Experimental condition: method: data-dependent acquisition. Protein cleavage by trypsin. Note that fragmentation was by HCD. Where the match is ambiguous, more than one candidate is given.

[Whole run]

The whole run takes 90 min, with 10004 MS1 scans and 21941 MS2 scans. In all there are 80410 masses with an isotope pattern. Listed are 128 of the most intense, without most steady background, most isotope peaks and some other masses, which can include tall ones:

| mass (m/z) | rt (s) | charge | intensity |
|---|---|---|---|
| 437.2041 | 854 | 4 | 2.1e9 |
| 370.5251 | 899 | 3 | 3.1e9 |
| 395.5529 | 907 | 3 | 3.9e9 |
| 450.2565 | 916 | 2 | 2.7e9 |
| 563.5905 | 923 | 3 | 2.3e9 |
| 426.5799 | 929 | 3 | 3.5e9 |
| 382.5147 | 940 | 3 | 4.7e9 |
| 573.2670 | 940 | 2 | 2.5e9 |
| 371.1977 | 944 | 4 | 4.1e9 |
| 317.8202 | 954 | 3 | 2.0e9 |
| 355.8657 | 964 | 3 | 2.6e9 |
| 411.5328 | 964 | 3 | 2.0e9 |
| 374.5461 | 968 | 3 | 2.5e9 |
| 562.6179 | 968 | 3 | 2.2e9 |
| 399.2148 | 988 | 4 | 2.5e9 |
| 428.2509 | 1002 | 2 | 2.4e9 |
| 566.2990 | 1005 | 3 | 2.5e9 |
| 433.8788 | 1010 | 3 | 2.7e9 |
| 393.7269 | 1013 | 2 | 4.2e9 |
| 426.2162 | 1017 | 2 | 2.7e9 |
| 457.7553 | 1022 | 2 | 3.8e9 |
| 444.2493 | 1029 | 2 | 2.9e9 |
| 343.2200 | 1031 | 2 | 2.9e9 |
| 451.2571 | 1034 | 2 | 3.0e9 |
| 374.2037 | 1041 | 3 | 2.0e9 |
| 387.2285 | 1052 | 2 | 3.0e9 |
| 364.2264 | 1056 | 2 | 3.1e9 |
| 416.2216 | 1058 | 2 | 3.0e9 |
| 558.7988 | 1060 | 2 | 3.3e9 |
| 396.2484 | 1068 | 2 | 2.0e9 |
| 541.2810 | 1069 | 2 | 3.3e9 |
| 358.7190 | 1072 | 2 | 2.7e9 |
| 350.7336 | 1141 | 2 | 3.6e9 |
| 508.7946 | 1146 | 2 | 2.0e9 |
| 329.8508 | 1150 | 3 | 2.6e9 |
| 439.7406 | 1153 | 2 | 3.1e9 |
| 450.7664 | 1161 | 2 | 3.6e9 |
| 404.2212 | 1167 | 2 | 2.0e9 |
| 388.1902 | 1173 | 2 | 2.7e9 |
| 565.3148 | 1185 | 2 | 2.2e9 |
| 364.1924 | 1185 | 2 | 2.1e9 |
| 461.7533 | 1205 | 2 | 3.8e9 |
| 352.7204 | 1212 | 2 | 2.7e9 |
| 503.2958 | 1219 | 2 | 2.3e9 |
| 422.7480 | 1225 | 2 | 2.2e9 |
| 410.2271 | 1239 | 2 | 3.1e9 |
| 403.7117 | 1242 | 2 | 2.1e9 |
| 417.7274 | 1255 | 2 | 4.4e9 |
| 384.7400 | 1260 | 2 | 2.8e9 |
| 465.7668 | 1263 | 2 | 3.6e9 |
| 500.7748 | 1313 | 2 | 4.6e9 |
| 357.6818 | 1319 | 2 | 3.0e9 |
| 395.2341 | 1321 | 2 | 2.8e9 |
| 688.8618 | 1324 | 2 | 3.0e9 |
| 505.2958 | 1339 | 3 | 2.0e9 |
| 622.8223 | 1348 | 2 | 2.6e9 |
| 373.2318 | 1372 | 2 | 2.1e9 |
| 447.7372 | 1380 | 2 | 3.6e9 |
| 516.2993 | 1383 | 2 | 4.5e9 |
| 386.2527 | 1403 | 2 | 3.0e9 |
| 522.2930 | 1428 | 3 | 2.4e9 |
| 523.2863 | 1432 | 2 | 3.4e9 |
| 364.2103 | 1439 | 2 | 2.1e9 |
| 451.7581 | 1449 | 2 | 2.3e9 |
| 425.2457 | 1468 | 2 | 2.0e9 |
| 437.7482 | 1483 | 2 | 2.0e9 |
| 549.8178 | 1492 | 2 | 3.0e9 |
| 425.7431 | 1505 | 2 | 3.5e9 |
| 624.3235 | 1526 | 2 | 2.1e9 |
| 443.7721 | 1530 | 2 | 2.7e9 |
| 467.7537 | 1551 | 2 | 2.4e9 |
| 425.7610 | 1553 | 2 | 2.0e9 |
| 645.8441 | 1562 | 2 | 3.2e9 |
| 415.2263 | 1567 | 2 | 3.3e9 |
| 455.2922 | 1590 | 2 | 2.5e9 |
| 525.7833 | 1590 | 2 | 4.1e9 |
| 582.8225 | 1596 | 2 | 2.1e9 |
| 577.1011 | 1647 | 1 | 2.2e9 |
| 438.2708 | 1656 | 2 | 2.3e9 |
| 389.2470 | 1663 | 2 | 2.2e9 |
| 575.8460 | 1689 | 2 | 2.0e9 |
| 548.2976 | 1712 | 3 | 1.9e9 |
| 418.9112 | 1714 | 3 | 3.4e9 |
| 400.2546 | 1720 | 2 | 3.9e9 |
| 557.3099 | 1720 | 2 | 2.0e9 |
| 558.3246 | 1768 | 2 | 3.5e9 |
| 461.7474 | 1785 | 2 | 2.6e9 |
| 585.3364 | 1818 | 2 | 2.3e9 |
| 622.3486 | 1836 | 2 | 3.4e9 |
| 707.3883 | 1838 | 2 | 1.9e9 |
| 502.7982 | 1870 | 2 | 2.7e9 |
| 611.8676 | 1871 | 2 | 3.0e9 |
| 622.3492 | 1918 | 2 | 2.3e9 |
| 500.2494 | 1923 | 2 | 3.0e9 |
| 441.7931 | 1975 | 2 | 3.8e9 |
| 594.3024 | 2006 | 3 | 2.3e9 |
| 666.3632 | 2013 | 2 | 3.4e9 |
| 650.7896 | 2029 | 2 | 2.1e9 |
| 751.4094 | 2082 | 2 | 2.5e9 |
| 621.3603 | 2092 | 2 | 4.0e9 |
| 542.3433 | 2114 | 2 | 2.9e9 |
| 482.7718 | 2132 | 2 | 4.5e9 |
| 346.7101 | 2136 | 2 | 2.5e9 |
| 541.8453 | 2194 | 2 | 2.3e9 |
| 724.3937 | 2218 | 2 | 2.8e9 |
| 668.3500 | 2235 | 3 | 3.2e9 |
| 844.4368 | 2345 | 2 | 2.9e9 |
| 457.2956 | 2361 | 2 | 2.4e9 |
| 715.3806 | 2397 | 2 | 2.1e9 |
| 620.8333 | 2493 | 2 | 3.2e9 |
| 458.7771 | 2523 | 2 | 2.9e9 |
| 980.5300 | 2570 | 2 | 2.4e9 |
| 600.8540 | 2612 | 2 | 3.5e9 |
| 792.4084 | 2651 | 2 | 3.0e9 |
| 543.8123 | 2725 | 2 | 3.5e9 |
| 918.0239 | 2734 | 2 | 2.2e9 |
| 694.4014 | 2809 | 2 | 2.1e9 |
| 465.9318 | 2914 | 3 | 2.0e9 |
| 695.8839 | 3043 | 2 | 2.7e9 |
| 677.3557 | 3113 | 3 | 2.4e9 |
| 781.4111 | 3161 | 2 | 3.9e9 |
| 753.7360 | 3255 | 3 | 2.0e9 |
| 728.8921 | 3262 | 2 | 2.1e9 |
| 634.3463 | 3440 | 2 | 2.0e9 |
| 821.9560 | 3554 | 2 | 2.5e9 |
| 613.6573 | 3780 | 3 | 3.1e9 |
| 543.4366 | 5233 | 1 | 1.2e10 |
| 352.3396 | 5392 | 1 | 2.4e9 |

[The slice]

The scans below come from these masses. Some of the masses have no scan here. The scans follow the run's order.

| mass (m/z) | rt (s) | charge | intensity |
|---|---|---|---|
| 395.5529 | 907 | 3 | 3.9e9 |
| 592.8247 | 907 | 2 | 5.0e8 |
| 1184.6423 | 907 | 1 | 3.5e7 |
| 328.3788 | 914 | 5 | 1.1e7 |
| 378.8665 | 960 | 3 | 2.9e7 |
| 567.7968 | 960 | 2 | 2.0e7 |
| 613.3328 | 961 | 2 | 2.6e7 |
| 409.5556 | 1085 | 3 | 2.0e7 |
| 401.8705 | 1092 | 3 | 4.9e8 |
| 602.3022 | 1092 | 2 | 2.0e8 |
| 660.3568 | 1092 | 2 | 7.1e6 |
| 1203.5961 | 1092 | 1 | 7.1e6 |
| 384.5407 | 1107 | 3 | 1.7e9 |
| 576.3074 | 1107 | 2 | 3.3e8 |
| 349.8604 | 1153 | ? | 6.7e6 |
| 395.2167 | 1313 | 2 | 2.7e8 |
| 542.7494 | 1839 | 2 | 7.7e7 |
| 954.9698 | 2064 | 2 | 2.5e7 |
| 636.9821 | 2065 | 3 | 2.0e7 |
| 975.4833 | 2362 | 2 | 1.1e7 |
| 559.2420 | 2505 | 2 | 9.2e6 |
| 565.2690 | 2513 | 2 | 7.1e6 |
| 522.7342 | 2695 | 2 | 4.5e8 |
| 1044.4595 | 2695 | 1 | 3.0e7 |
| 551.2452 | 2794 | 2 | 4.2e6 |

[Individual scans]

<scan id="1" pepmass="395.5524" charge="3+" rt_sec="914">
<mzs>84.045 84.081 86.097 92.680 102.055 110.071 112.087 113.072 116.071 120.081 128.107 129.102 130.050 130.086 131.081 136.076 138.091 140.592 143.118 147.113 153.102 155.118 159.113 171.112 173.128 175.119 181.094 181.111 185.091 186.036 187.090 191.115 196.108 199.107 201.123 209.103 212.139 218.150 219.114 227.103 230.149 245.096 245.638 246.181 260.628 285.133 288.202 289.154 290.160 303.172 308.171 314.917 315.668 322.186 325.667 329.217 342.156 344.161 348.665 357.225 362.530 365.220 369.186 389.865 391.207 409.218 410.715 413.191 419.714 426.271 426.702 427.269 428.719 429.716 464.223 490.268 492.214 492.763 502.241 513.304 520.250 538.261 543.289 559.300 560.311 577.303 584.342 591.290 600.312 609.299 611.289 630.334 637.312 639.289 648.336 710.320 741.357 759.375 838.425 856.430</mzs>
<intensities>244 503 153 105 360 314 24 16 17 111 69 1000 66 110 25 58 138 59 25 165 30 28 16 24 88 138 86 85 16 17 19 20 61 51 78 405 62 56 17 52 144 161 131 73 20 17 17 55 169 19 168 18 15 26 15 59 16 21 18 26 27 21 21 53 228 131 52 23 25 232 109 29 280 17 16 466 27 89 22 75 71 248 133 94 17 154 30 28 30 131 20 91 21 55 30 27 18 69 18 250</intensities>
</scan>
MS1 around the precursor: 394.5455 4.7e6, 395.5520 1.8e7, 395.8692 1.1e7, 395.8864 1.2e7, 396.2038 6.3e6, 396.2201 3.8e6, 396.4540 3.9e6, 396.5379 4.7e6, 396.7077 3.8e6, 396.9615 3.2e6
Best candidate: VTKPEAGHFAK
Probability: 99%
Peak annotations:
imm E-H2O: 84.05
imm K-NH3: 84.08
imm E: 102.06
imm H: 110.07
imm F: 120.08
y1-H2O: 129.10
y1-NH3: 130.09
y1: 147.11
a2: 173.13
b2: 201.12
y2: 218.15
y6++: 315.67
b3: 329.22
int. GHF: 342.16
y10+++: 362.53
y3: 365.22
b8++: 410.72
int. AGHF: 413.19
y8-H2O++: 419.71
b4: 426.27
y8++: 428.72
y9++: 492.76
y10++: 543.29
y5: 559.30
y6: 630.33
int. PEAGHF: 639.29
y7-H2O: 741.36
y7: 759.38
y8-H2O: 838.43
y8: 856.43
Another precursor seems to contribute: HAVTEASPM(ox)VK, 3+, precursor 395.87. Ions: b2 209.10, y2 246.18, b3 308.17, b4 409.22, y4 490.27, b5 538.26, y5 577.30, b6 609.30, y6 648.34

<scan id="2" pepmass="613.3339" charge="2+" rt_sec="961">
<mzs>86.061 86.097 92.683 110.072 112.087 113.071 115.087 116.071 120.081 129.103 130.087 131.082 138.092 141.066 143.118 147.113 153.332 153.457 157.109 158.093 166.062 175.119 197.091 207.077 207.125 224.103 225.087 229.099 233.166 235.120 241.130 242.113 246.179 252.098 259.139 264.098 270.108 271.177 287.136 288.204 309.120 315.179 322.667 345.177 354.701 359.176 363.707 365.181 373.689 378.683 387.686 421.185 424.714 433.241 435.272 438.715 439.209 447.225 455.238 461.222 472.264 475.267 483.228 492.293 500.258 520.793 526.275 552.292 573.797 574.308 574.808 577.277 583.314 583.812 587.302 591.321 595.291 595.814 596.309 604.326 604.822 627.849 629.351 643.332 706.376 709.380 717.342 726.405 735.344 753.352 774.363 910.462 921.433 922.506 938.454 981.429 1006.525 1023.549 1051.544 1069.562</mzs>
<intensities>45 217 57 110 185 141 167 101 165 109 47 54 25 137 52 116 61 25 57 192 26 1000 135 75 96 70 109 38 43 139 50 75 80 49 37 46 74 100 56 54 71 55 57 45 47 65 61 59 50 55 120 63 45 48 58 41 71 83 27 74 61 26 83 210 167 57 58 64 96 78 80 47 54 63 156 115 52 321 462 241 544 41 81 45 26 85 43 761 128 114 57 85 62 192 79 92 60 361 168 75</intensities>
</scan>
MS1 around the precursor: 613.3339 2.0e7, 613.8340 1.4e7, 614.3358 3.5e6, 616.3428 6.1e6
Best candidate: (cam)-QTGRPHGFLR
Probability: 80%
Competing matches: another sequence or form 20%
Peak annotations:
imm L/I: 86.10
imm H: 110.07
imm R-NH3: 112.09
imm F: 120.08
y1-H2O: 157.11
a1: 158.09
y1: 175.12
int. PH-CO: 207.13
int. PH: 235.12
a2: 259.14
b2-NH3: 270.11
y2-NH3: 271.18
b2: 287.14
y2: 288.20
y5++: 315.18
b6-NH3++: 359.18
y6++: 363.71
b7-NH3++: 387.69
y7-NH3++: 433.24
y3: 435.27
int. PHGF: 439.21
int. HGFL: 455.24
b8-NH3++: 461.22
a4: 472.26
y4-NH3: 475.27
b4-NH3: 483.23
y4: 492.29
b4: 500.26
y9++: 520.79
b9++: 526.28
int. PHGFL: 552.29
precursor-H2O++: 604.33
precursor-NH3++: 604.82
y5: 629.35
y6-NH3: 709.38
b6-NH3: 717.34
y6: 726.41
b7-NH3: 774.36
a8: 910.46
b8-NH3: 921.43
y8-NH3: 922.51
b8: 938.45
y9-NH3: 1023.55
b9: 1051.54

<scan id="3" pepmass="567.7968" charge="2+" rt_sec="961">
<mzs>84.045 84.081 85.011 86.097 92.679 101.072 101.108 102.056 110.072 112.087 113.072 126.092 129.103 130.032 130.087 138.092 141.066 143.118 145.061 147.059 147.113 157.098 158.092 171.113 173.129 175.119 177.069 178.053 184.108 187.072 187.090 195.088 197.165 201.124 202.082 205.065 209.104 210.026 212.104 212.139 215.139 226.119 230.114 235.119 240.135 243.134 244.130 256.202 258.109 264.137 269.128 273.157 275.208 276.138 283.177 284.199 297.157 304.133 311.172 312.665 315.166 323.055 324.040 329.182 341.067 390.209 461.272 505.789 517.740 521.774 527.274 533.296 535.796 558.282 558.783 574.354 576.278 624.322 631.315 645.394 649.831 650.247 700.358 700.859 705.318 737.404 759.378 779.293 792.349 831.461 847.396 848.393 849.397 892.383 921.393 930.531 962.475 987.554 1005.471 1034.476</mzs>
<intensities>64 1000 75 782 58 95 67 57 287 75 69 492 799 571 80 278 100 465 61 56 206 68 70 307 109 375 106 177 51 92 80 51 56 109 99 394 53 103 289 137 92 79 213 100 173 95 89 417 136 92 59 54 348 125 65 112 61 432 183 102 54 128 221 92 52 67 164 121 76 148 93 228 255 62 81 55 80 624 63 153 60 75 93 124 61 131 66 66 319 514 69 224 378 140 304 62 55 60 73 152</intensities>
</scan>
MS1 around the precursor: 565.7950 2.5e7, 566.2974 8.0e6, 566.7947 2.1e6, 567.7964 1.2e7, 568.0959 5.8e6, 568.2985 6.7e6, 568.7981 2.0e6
Best candidate: M(ox)GVGEAIADKK
Probability: 99%
Peak annotations:
imm E-H2O: 84.05
imm K-NH3: 84.08
imm L/I: 86.10
imm K: 101.11
imm E: 102.06
y1-H2O: 129.10
y1-NH3: 130.09
b2-CH4SO: 141.07
y1: 147.11
a2: 177.07
b2: 205.07
b3-CH4SO: 240.14
int. GEA: 258.11
y2: 275.21
a3: 276.14
b4-CH4SO: 297.16
b3: 304.13
int. ADK: 315.17
y4: 461.27
precursor-CH4SO++: 535.80
y5: 574.35
y6: 645.39
y8: 831.46
y9: 930.53
y10: 987.55

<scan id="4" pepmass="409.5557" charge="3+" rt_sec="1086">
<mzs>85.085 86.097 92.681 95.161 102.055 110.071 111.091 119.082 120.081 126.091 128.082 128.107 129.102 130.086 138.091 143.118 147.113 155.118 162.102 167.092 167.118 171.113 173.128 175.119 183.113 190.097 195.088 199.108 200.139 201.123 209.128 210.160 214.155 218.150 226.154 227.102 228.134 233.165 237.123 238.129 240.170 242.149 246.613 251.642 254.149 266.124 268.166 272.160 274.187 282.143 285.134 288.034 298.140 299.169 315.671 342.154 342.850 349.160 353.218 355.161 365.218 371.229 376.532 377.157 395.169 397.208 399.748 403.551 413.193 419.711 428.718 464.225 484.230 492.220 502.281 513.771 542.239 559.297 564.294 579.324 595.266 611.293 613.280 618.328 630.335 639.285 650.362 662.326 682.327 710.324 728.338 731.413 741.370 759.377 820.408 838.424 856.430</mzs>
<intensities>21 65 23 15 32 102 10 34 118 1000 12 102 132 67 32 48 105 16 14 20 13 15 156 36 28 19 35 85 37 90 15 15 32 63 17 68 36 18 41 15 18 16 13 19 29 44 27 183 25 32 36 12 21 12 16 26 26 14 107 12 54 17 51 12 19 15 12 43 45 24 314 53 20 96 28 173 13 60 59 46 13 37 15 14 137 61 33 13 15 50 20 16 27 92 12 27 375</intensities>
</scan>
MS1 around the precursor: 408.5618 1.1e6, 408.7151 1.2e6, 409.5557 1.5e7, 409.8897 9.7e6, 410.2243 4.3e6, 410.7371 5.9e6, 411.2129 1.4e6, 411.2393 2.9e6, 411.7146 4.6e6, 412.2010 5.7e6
Compared with scan 1, this peptide measures about 42.01 Da heavier. The peaks in common include that scan's y2, y3, y5, y6, y6++, y7, y8 and y8++. Shifted by that mass, divided by the ion's charge: that scan's b3 to 371.23, y9++ to 513.77, y10++ to 564.29, y10+++ to 376.53.
Best candidate: VTK(ac)PEAGHFAK
Probability: 90%
Peak annotations:
imm E: 102.06
imm H: 110.07
imm F: 120.08
imm K(ac)-NH3: 126.09
y1-H2O: 129.10
y1-NH3: 130.09
imm K(ac): 143.12
y1: 147.11
int. GH-CO: 167.09
a2: 173.13
y3++: 183.11
int. GH: 195.09
int. PE-CO: 199.11
y2-H2O: 200.14
b2: 201.12
y2: 218.15
int. PE: 227.10
int. K(ac)P-CO: 240.17
y4++: 251.64
int. TK(ac)-H2O: 254.15
int. AGH: 266.12
int. K(ac)P: 268.17
int. TK(ac): 272.16
int. HF: 285.13
int. PEA: 298.14
b5++: 299.17
y6++: 315.67
int. GHF: 342.15
y9+++: 342.85
b3-H2O: 353.22
int. PEAG: 355.16
y3: 365.22
b3: 371.23
y10+++: 376.53
int. EAGH: 395.17
int. K(ac)PE: 397.21
precursor-H2O+++: 403.55
int. AGHF: 413.19
y8-H2O++: 419.71
y8++: 428.72
int. PEAGH: 492.22
y4: 502.28
y9++: 513.77
y5: 559.30
y10++: 564.29
y6: 630.34
int. PEAGHF: 639.29
y7-H2O: 741.37
y7: 759.38
y8-H2O: 838.42
y8: 856.43

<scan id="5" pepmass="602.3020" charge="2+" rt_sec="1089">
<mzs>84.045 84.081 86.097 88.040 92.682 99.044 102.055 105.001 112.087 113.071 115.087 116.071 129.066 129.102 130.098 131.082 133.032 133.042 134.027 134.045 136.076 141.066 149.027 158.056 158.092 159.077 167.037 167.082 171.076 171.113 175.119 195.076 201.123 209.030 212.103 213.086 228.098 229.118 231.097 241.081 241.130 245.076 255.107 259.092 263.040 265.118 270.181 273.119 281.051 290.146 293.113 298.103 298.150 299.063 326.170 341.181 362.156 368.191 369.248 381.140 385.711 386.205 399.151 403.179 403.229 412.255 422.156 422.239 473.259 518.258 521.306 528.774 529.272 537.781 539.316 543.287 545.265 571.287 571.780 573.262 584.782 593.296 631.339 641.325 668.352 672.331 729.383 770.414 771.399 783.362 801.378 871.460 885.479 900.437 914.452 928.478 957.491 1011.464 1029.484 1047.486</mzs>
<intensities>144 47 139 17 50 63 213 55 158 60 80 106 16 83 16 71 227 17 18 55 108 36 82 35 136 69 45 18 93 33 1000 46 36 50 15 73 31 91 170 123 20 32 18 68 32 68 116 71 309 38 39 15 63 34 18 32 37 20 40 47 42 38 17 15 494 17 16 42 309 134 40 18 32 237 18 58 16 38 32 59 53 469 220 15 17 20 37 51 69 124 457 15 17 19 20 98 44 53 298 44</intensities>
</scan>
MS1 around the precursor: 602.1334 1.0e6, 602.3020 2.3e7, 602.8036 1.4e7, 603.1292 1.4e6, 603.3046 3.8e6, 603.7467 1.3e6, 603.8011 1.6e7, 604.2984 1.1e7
Best candidate: EEGTRLDLDR
Probability: 99%
Peak annotations:
imm E-H2O: 84.05
imm L/I: 86.10
imm D: 88.04
a1: 102.06
imm R-NH3: 112.09
int. GT-CO: 131.08
int. GT-H2O: 141.07
y1-NH3: 158.09
int. GT: 159.08
y1: 175.12
int. LD-CO: 201.12
int. LD: 229.12
a2: 231.10
b2-H2O: 241.08
b2: 259.09
y2-NH3: 273.12
y2: 290.15
b3-H2O: 298.10
y6-NH3++: 385.71
y3-NH3: 386.21
b4-H2O: 399.15
y3: 403.23
y8++: 473.26
y4: 518.26
y9-H2O++: 528.77
y9-NH3++: 529.27
y9++: 537.78
a5: 545.27
b5: 573.26
precursor-H2O++: 593.30
y5: 631.34
y6-NH3: 770.41
b7-H2O: 783.36
b7: 801.38
y7-NH3: 871.46
b8: 914.45
y8-NH3: 928.48
b9-H2O: 1011.46
b9: 1029.48

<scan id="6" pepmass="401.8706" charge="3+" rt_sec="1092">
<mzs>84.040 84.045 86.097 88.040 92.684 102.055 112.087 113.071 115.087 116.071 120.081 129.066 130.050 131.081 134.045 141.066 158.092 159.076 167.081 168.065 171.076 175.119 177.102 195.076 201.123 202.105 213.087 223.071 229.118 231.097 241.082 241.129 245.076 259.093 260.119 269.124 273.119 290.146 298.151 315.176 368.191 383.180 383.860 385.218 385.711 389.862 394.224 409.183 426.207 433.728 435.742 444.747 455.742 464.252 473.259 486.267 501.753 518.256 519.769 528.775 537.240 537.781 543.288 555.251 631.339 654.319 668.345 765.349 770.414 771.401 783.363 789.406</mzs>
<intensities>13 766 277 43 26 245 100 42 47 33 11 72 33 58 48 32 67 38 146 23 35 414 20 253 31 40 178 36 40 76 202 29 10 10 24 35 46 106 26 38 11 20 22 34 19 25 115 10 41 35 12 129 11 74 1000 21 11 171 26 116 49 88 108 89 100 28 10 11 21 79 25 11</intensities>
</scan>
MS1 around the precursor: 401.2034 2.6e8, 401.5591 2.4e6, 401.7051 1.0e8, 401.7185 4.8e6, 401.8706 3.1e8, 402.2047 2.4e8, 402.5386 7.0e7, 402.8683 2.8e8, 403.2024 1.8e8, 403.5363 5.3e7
Same neutral mass as scan 5, at another charge and at about the same time. The peaks in common include scan 5's b2, y1, y2, y4, y5, y8++ and y9++.
Best candidate: EEGTRLDLDR
Probability: 99%
Peak annotations:
imm E-H2O: 84.05
imm L/I: 86.10
imm D: 88.04
a1: 102.06
imm R-NH3: 112.09
int. GT-CO: 131.08
int. GT-H2O: 141.07
y1-NH3: 158.09
int. GT: 159.08
y1: 175.12
int. LD-CO: 201.12
int. LD: 229.12
a2: 231.10
b2-H2O: 241.08
b2: 259.09
y2-NH3: 273.12
y2: 290.15
int. GTR: 315.18
y3-H2O: 385.22
y6-NH3++: 385.71
y6++: 394.22
y7-H2O++: 435.74
y7++: 444.75
y8-H2O++: 464.25
y8++: 473.26
int. TRLD: 486.27
y4: 518.26
y9-H2O++: 528.78
y9++: 537.78
b5-H2O: 555.25
y5: 631.34
y6-NH3: 770.41
b7-H2O: 783.36

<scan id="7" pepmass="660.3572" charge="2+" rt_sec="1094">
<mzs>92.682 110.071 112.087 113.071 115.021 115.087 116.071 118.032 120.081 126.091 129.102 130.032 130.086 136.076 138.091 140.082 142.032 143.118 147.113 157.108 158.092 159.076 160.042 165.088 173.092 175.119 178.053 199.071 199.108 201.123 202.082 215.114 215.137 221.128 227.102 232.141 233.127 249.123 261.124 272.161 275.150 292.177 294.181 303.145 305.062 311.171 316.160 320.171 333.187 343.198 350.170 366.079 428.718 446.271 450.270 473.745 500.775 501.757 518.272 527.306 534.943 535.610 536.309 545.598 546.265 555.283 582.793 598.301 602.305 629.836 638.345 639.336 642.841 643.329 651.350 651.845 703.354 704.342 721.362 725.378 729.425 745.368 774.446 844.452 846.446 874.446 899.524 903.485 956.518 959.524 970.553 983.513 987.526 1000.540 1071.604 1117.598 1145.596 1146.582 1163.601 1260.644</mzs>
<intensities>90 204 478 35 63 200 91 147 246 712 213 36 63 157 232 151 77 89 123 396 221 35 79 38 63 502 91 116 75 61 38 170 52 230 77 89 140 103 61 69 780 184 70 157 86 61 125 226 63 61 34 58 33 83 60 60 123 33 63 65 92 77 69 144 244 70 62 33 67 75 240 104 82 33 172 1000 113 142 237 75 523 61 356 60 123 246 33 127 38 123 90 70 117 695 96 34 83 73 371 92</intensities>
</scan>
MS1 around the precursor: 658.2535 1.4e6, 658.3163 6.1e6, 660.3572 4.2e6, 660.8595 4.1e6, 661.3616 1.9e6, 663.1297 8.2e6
Best candidate: RYPEGTK(ac)LTGR
Probability: 90%
Peak annotations:
imm R-NH3: 112.09
imm K(ac)-NH3: 126.09
imm Y: 136.08
imm K(ac): 143.12
y1-H2O: 157.11
y1-NH3: 158.09
y1: 175.12
y2-NH3: 215.11
y2: 232.14
int. LTG: 272.16
a2: 292.18
b2-NH3: 303.15
y3-NH3: 316.16
b2: 320.17
y3: 333.19
b7-H2O++: 428.72
y4: 446.27
y9++: 500.78
a4: 518.27
b4: 546.27
precursor-H2O++: 651.35
precursor-NH3++: 651.85
b6: 704.34
y7: 774.45
a7: 846.45
b7: 874.45
y8: 903.49
a8: 959.52
y9-NH3: 983.51
b8: 987.53
y9: 1000.54
a10: 1117.60
b10: 1145.60
y10-NH3: 1146.58
y10: 1163.60

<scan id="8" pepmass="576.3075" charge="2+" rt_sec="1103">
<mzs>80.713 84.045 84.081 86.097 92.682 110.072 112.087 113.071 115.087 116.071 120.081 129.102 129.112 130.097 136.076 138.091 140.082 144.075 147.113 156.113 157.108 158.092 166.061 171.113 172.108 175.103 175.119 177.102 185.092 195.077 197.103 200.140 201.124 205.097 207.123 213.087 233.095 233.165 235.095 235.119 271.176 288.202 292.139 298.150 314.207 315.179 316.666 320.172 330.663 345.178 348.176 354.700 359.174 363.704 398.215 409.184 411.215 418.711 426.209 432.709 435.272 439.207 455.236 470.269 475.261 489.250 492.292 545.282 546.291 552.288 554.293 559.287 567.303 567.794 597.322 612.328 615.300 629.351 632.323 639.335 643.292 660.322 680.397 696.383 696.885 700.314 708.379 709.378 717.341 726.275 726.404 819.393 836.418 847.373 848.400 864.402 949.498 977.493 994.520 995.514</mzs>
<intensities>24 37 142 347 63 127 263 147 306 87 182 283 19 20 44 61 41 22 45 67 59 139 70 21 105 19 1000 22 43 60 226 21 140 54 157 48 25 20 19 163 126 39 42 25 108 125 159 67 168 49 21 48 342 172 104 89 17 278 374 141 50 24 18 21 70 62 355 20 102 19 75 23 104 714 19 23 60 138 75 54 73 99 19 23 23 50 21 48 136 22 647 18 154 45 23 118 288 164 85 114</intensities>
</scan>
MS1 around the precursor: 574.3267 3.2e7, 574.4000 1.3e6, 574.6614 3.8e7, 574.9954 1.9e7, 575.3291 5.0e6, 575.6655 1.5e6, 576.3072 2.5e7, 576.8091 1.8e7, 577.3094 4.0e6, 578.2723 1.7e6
Best candidate: (pyro)-QTGRPHGFLR
Probability: 99%
Peak annotations:
a1: 84.05
imm L/I: 86.10
imm H: 110.07
imm R-NH3: 112.09
imm F: 120.08
imm R: 129.11
y1-H2O: 157.11
y1-NH3: 158.09
y1: 175.12
int. GF-CO: 177.10
a2: 185.09
b2-H2O: 195.08
int. GF: 205.10
int. PH-CO: 207.12
b2: 213.09
int. PH: 235.12
y2-NH3: 271.18
y2: 288.20
int. PHG: 292.14
y5++: 315.18
b6++: 330.66
b7++: 359.17
y6++: 363.70
a4: 398.22
b4-NH3: 409.18
b4: 426.21
b8++: 432.71
y3: 435.27
int. PHGF: 439.21
int. HGFL: 455.24
y8++: 470.27
y4-NH3: 475.26
b9++: 489.25
y4: 492.29
int. PHGFL: 552.29
precursor-H2O++: 567.30
precursor-NH3++: 567.79
y5-NH3: 612.33
y5: 629.35
a6: 632.32
b6-NH3: 643.29
b6: 660.32
b7-NH3: 700.31
y6-NH3: 709.38
b7: 717.34
y6: 726.40
a8: 836.42
b8: 864.40
a9: 949.50
b9: 977.49

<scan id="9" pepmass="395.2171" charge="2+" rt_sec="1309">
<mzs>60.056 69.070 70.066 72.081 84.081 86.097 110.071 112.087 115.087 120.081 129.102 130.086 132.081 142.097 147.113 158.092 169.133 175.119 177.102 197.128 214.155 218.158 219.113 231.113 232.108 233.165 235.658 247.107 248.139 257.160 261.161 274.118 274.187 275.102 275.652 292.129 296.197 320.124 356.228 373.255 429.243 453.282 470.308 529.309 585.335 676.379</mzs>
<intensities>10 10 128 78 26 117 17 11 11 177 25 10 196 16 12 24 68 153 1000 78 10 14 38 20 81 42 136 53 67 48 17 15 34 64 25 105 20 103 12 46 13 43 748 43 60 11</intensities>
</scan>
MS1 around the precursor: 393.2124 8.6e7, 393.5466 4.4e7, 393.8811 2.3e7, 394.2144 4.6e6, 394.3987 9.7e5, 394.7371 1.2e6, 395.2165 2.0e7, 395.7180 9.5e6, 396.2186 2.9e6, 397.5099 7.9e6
Best candidate: STMPVVR
Probability: 65%
Competing matches: another sequence or form 35%
Peak annotations:
imm P: 70.07
imm V: 72.08
imm R-NH3: 112.09
y1-NH3: 158.09
int. PV-CO: 169.13
y1: 175.12
int. PV: 197.13
y4++: 235.66
y2-NH3: 257.16
y2: 274.19
a3: 292.13
int. PVV: 296.20
b3: 320.12
y3-NH3: 356.23
y3: 373.26
y4-NH3: 453.28
y4: 470.31

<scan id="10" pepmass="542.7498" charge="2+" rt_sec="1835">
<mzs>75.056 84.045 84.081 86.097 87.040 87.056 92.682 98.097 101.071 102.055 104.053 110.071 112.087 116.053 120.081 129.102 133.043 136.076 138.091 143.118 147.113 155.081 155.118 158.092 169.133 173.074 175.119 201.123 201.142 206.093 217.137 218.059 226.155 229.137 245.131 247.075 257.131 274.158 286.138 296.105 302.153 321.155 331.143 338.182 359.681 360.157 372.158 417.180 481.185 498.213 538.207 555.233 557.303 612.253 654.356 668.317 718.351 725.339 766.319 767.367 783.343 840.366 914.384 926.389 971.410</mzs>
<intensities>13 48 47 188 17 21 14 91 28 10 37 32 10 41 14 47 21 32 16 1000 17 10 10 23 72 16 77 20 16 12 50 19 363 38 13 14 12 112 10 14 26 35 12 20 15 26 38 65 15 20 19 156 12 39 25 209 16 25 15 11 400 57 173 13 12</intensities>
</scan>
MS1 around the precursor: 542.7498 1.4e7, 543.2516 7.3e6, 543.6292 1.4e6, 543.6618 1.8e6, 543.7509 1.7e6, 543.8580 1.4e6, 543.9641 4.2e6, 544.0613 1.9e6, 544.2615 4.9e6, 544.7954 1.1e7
Best candidate: (cam)-LMDLGC(cam)YR
Probability: 75%
Competing matches: another sequence or form 25%
Peak annotations:
imm L/I: 86.10
imm M: 104.05
imm R-NH3: 112.09
imm C(cam): 133.04
imm Y: 136.08
a1: 143.12
y1-NH3: 158.09
y1: 175.12
int. GC(cam): 218.06
int. MD: 247.08
a2: 274.16
int. DLG: 286.14
b2: 302.15
y2-NH3: 321.16
int. LGC(cam): 331.14
y2: 338.18
int. MDL: 360.16
b3: 417.18
y3-NH3: 481.19
y3: 498.21
y4-NH3: 538.21
y4: 555.23
y5: 668.32
y6-NH3: 766.32
y6: 783.34
y7: 914.38

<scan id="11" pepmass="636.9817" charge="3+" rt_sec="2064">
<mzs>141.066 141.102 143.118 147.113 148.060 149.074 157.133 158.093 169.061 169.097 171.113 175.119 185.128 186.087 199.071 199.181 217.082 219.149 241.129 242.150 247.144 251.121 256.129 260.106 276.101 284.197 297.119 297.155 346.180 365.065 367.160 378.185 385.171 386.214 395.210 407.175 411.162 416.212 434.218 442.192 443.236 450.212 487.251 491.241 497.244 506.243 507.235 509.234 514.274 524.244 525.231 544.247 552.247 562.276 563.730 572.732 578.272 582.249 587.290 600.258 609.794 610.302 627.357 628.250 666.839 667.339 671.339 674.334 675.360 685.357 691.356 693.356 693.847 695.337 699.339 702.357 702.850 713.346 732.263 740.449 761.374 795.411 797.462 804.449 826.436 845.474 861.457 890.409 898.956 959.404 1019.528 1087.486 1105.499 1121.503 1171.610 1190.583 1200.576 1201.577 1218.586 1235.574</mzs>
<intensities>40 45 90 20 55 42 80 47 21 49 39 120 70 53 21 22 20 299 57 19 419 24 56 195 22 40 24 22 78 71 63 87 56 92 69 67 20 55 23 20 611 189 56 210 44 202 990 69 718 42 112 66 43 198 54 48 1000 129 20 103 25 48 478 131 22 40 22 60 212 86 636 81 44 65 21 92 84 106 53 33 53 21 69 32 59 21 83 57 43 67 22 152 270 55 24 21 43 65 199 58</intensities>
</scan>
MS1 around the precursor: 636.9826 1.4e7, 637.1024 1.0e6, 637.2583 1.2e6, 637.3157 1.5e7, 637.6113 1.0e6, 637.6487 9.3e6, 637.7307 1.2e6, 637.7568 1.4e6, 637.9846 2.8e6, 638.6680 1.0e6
Best candidate: VFMQPASEGTGIIAGGAM(ox)R
Probability: 99%
Peak annotations:
int. PA-CO: 141.10
int. GI-CO: 143.12
int. IA-CO: 157.13
y1-NH3: 158.09
int. PA: 169.10
int. GI: 171.11
y1: 175.12
int. IA: 185.13
int. AGG: 186.09
int. SE-H2O: 199.07
int. SE: 217.08
a2: 219.15
int. IAG: 242.15
b2: 247.14
int. PAS: 256.13
int. MQ: 260.11
int. GAM(ox): 276.10
int. GII: 284.20
int. QPA: 297.16
y7++: 346.18
b3: 378.19
int. PASE: 385.17
y4-CH4SO: 386.21
int. FMQ: 407.18
int. PASEG: 442.19
y5-CH4SO: 443.24
y4: 450.21
b4: 506.24
y5: 507.24
y6-CH4SO: 514.27
y6: 578.27
y13-NH3++: 609.79
y7-CH4SO: 627.36
b6: 674.33
y7: 691.36
y15++: 702.36
y9-CH4SO: 797.46
y9: 861.46
b8: 890.41
y11: 1019.53
b11-H2O: 1087.49
b11: 1105.50
y13-CH4SO: 1171.61
a12: 1190.58
b12-H2O: 1200.58
b12: 1218.59

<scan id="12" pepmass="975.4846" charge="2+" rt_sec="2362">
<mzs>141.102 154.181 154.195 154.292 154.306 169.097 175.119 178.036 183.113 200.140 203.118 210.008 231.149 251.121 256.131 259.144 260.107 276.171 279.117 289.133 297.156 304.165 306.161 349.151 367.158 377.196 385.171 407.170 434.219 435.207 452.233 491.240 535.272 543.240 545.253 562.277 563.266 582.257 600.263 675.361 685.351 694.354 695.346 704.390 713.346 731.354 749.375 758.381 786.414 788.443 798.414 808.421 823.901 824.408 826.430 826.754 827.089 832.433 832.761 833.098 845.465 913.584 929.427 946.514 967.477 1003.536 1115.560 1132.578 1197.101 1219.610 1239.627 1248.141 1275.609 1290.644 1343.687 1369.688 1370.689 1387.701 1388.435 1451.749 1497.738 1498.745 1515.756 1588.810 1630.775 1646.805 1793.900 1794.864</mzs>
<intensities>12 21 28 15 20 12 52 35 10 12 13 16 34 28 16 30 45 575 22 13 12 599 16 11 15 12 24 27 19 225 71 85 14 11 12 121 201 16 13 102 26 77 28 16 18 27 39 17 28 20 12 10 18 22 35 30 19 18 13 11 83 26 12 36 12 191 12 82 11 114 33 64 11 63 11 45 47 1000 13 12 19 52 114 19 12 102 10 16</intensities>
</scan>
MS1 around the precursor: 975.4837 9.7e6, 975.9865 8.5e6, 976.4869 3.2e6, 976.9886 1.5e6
Best candidate: (cam)-VFMQPASEGTGIIAGGAMR
Probability: 65%
Competing matches: another sequence or form 35%
Peak annotations:
int. PA-CO: 141.10
int. PA: 169.10
y1: 175.12
int. FM-CO: 251.12
int. PAS: 256.13
int. MQ: 260.11
a2: 276.17
int. FM: 279.12
y2-NH3: 289.13
int. QPA: 297.16
b2: 304.17
y2: 306.16
y3: 377.20
int. PASE: 385.17
y4: 434.22
b3: 435.21
y5: 491.24
a4: 535.27
int. PASEGT: 543.24
b4-H2O: 545.25
y6: 562.28
b4: 563.27
y7: 675.36
y15-H2O++: 685.35
y15++: 694.35
b6-H2O: 713.35
b6: 731.35
y16-H2O++: 749.38
y16++: 758.38
y8: 788.44
y17++: 823.90
y17++ 13C: 824.41
y9: 845.47
b8-H2O: 929.43
y10: 946.51
y11: 1003.54
y12-NH3: 1115.56
y12: 1132.58
y13: 1219.61
b12: 1275.61
y14: 1290.64
y15-H2O: 1369.69
b13-H2O: 1370.69
y15: 1387.70
y16-H2O: 1497.74
b15-H2O: 1498.75
y16: 1515.76
y17: 1646.81

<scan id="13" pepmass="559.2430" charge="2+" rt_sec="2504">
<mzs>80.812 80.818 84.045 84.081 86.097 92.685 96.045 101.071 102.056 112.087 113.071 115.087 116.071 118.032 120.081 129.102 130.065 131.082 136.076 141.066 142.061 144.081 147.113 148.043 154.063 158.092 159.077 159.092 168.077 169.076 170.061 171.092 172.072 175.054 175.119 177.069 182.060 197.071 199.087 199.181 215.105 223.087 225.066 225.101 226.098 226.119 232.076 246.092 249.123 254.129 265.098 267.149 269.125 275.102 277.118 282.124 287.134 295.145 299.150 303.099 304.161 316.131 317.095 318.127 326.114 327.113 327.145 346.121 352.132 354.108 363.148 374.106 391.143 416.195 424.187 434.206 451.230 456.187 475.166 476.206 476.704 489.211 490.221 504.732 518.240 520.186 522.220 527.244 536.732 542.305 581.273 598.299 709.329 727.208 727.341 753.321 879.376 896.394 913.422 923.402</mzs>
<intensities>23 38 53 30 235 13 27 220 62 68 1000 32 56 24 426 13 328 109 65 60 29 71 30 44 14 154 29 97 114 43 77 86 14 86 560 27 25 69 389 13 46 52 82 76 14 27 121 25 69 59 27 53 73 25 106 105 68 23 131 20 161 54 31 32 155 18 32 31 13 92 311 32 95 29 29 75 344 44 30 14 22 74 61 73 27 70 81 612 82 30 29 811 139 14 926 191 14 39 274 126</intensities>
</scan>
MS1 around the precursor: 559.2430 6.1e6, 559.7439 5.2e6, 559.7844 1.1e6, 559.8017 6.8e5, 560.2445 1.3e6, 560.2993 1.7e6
Best candidate: (cam)-M(ox)WEFFER
Probability: 90%
Peak annotations:
imm E-H2O: 84.05
imm E: 102.06
imm R-NH3: 112.09
imm F: 120.08
y1-NH3: 158.09
imm W: 159.09
y1: 175.12
a1: 177.07
int. EF-CO: 249.12
int. FF-CO: 267.15
int. EF: 277.12
y2-NH3: 287.13
int. FF: 295.15
y2: 304.16
int. WE: 316.13
b2-CH4SO: 327.15
a2: 363.15
b2: 391.14
int. EFF: 424.19
y3-NH3: 434.21
y3: 451.23
b3-CH4SO: 456.19
b3: 520.19
precursor-CH4SO++: 527.24
y4-NH3: 581.27
y4: 598.30
y5-H2O: 709.33
y5: 727.34
y6-NH3: 896.39
y6: 913.42

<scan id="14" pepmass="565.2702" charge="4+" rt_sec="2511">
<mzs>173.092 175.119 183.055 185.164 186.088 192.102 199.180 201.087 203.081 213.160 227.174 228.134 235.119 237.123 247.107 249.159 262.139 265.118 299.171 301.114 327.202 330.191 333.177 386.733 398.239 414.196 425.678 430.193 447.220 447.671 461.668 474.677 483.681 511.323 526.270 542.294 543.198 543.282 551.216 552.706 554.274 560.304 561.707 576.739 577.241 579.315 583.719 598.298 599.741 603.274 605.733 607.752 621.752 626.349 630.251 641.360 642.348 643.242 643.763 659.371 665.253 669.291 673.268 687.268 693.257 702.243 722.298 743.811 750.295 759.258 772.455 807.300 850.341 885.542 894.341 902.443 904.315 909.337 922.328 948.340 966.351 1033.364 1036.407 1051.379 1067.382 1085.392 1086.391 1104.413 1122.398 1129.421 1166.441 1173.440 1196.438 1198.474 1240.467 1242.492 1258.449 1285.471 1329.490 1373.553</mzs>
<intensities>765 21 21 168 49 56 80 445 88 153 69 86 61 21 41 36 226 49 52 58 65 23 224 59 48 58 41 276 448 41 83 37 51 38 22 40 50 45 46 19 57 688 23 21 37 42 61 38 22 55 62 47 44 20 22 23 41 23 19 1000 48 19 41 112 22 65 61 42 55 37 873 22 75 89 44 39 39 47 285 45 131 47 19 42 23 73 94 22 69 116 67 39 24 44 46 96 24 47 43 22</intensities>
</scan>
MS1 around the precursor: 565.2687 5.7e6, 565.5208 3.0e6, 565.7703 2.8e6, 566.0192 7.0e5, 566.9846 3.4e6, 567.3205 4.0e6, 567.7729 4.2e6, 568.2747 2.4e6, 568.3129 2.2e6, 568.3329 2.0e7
Best candidate: AEYTPHVDTGDYIIVLNADK, carrying an aluminium ion in place of three protons (+23.958 Da) at an undetermined site
Probability: 40%
Competing matches: another sequence or form 60%
Peak annotations:
a2: 173.09
int. IV-CO: 185.16
int. NA: 186.09
int. II-CO: 199.18
b2: 201.09
int. IV: 213.16
int. II: 227.17
int. LN: 228.13
int. PH: 235.12
int. YT-CO: 237.12
int. YT-H2O: 247.11
y2: 262.14
int. YT: 265.12
int. LNA: 299.17
int. NAD: 301.11
int. VLN: 327.20
y6++: 330.19
y3: 333.18
y7++: 386.73
int. VLNA: 398.24
int. LNAD: 414.20
y4-NH3: 430.19
y4: 447.22
y5-H2O: 542.29
y5-NH3: 543.28
y5: 560.30
b11++: 605.73
y6-H2O: 641.36
y6-NH3: 642.35
y6: 659.37
b12++: 687.27
b13++: 743.81
y7: 772.46
y8: 885.54

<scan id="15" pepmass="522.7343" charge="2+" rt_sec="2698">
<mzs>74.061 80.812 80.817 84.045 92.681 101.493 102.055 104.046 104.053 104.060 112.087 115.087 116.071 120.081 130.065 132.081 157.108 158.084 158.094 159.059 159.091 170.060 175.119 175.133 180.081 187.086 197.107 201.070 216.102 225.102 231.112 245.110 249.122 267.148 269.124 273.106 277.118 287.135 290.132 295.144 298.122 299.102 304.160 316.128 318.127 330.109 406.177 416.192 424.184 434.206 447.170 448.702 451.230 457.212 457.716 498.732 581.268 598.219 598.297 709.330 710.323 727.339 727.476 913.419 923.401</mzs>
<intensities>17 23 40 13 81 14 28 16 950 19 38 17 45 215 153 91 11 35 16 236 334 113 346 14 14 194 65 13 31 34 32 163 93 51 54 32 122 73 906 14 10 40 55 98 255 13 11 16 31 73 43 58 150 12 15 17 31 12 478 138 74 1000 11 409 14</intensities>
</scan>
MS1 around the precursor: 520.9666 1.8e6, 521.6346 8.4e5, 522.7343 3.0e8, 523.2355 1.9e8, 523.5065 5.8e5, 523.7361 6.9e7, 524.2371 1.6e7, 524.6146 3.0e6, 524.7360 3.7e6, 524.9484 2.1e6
Relative to scan 13, the neutral mass is about 73.02 Da lighter. Shared peaks include scan 13's y1, y2, y3, y4, y5 and y6. Shifted by that mass: scan 13's b2 to 318.13, b3 to 447.17.
Best candidate: MWEFFER
Probability: 99%
Peak annotations:
imm E-H2O: 84.05
imm E: 102.06
imm M: 104.05
imm R-NH3: 112.09
imm F: 120.08
y1-H2O: 157.11
y1-NH3: 158.09
imm W: 159.09
y1: 175.12
int. EF-CO: 249.12
int. FF-CO: 267.15
int. EF: 277.12
y2-NH3: 287.14
a2: 290.13
int. FF: 295.14
y2: 304.16
int. WE: 316.13
b2: 318.13
int. EFF-H2O: 406.18
int. EFF: 424.18
y3-NH3: 434.21
b3: 447.17
y6-NH3++: 448.70
y3: 451.23
y6++: 457.21
y4-NH3: 581.27
y4: 598.30
y5-H2O: 709.33
y5: 727.34
y6: 913.42

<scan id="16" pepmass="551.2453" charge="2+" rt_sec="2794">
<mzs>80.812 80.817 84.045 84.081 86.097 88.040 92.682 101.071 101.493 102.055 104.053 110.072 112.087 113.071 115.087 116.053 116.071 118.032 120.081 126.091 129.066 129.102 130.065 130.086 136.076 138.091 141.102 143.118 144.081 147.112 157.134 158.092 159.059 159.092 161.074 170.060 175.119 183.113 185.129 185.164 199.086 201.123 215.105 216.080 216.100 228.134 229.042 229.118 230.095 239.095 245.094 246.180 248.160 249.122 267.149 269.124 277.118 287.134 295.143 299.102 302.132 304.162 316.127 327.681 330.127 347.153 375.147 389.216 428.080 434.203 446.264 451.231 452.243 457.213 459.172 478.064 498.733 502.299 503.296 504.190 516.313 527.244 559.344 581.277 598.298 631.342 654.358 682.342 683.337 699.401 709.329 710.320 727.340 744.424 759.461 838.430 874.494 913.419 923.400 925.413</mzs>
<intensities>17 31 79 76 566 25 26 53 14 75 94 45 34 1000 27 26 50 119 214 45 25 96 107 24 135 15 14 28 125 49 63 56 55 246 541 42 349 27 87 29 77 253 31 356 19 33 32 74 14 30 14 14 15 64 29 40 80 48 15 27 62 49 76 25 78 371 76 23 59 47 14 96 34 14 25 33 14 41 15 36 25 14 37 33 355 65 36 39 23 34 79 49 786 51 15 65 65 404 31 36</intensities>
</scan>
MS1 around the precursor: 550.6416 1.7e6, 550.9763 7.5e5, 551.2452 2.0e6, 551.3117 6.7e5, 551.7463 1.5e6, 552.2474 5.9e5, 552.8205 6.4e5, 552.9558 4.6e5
Against scan 15, the neutral mass is about 57.02 Da heavier. Recurring here: that scan's y1, y2, y3, y4, y5, y6 and y6++. Moved by the same mass: that scan's b2 to 375.15, b3 to 504.19.
Best candidate: (cam)-MWEFFER
Probability: 80%
Competing matches: M(cam)WEFFER 5%
Peak annotations, assuming the first:
imm E-H2O: 84.05
imm E: 102.06
imm M: 104.05
imm R-NH3: 112.09
imm F: 120.08
y1-NH3: 158.09
imm W: 159.09
a1: 161.07
y1: 175.12
int. EF-CO: 249.12
int. FF-CO: 267.15
int. EF: 277.12
y2-NH3: 287.13
int. FF: 295.14
y2: 304.16
int. WE: 316.13
a2: 347.15
b2: 375.15
y3-NH3: 434.20
y3: 451.23
y6++: 457.21
b3: 504.19
y4-NH3: 581.28
y4: 598.30
y5-H2O: 709.33
y5-NH3: 710.32
y5: 727.34
y6: 913.42

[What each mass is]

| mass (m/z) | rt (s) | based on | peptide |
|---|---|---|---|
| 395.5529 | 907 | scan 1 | VTKPEAGHFAK |
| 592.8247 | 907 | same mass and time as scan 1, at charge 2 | VTKPEAGHFAK |
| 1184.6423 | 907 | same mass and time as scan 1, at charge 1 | VTKPEAGHFAK |
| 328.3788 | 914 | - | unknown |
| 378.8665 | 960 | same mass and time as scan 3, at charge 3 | M(ox)GVGEAIADKK |
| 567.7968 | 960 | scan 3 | M(ox)GVGEAIADKK |
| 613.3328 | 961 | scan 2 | (cam)-QTGRPHGFLR (uncertain) |
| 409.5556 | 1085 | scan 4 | VTK(ac)PEAGHFAK |
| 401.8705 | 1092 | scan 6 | EEGTRLDLDR |
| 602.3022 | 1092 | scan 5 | EEGTRLDLDR |
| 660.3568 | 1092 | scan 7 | RYPEGTK(ac)LTGR |
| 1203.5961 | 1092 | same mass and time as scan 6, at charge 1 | EEGTRLDLDR |
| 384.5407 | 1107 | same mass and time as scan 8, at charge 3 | (pyro)-QTGRPHGFLR |
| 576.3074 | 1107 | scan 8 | (pyro)-QTGRPHGFLR |
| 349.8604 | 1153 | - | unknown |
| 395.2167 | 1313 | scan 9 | STMPVVR (uncertain) |
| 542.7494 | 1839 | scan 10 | (cam)-LMDLGC(cam)YR (uncertain) |
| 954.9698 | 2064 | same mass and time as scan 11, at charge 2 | VFMQPASEGTGIIAGGAM(ox)R |
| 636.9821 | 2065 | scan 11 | VFMQPASEGTGIIAGGAM(ox)R |
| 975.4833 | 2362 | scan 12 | (cam)-VFMQPASEGTGIIAGGAMR (uncertain) |
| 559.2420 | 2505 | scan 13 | (cam)-M(ox)WEFFER |
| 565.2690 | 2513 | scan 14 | AEYTPHVDTGDYIIVLNADK and an aluminium ion in place of three protons (+23.958 Da), position not fixed by the fragments (only a guess) |
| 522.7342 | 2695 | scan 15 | MWEFFER |
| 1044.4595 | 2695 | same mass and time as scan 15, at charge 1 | MWEFFER |
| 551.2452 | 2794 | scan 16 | (cam)-MWEFFER (site uncertain) |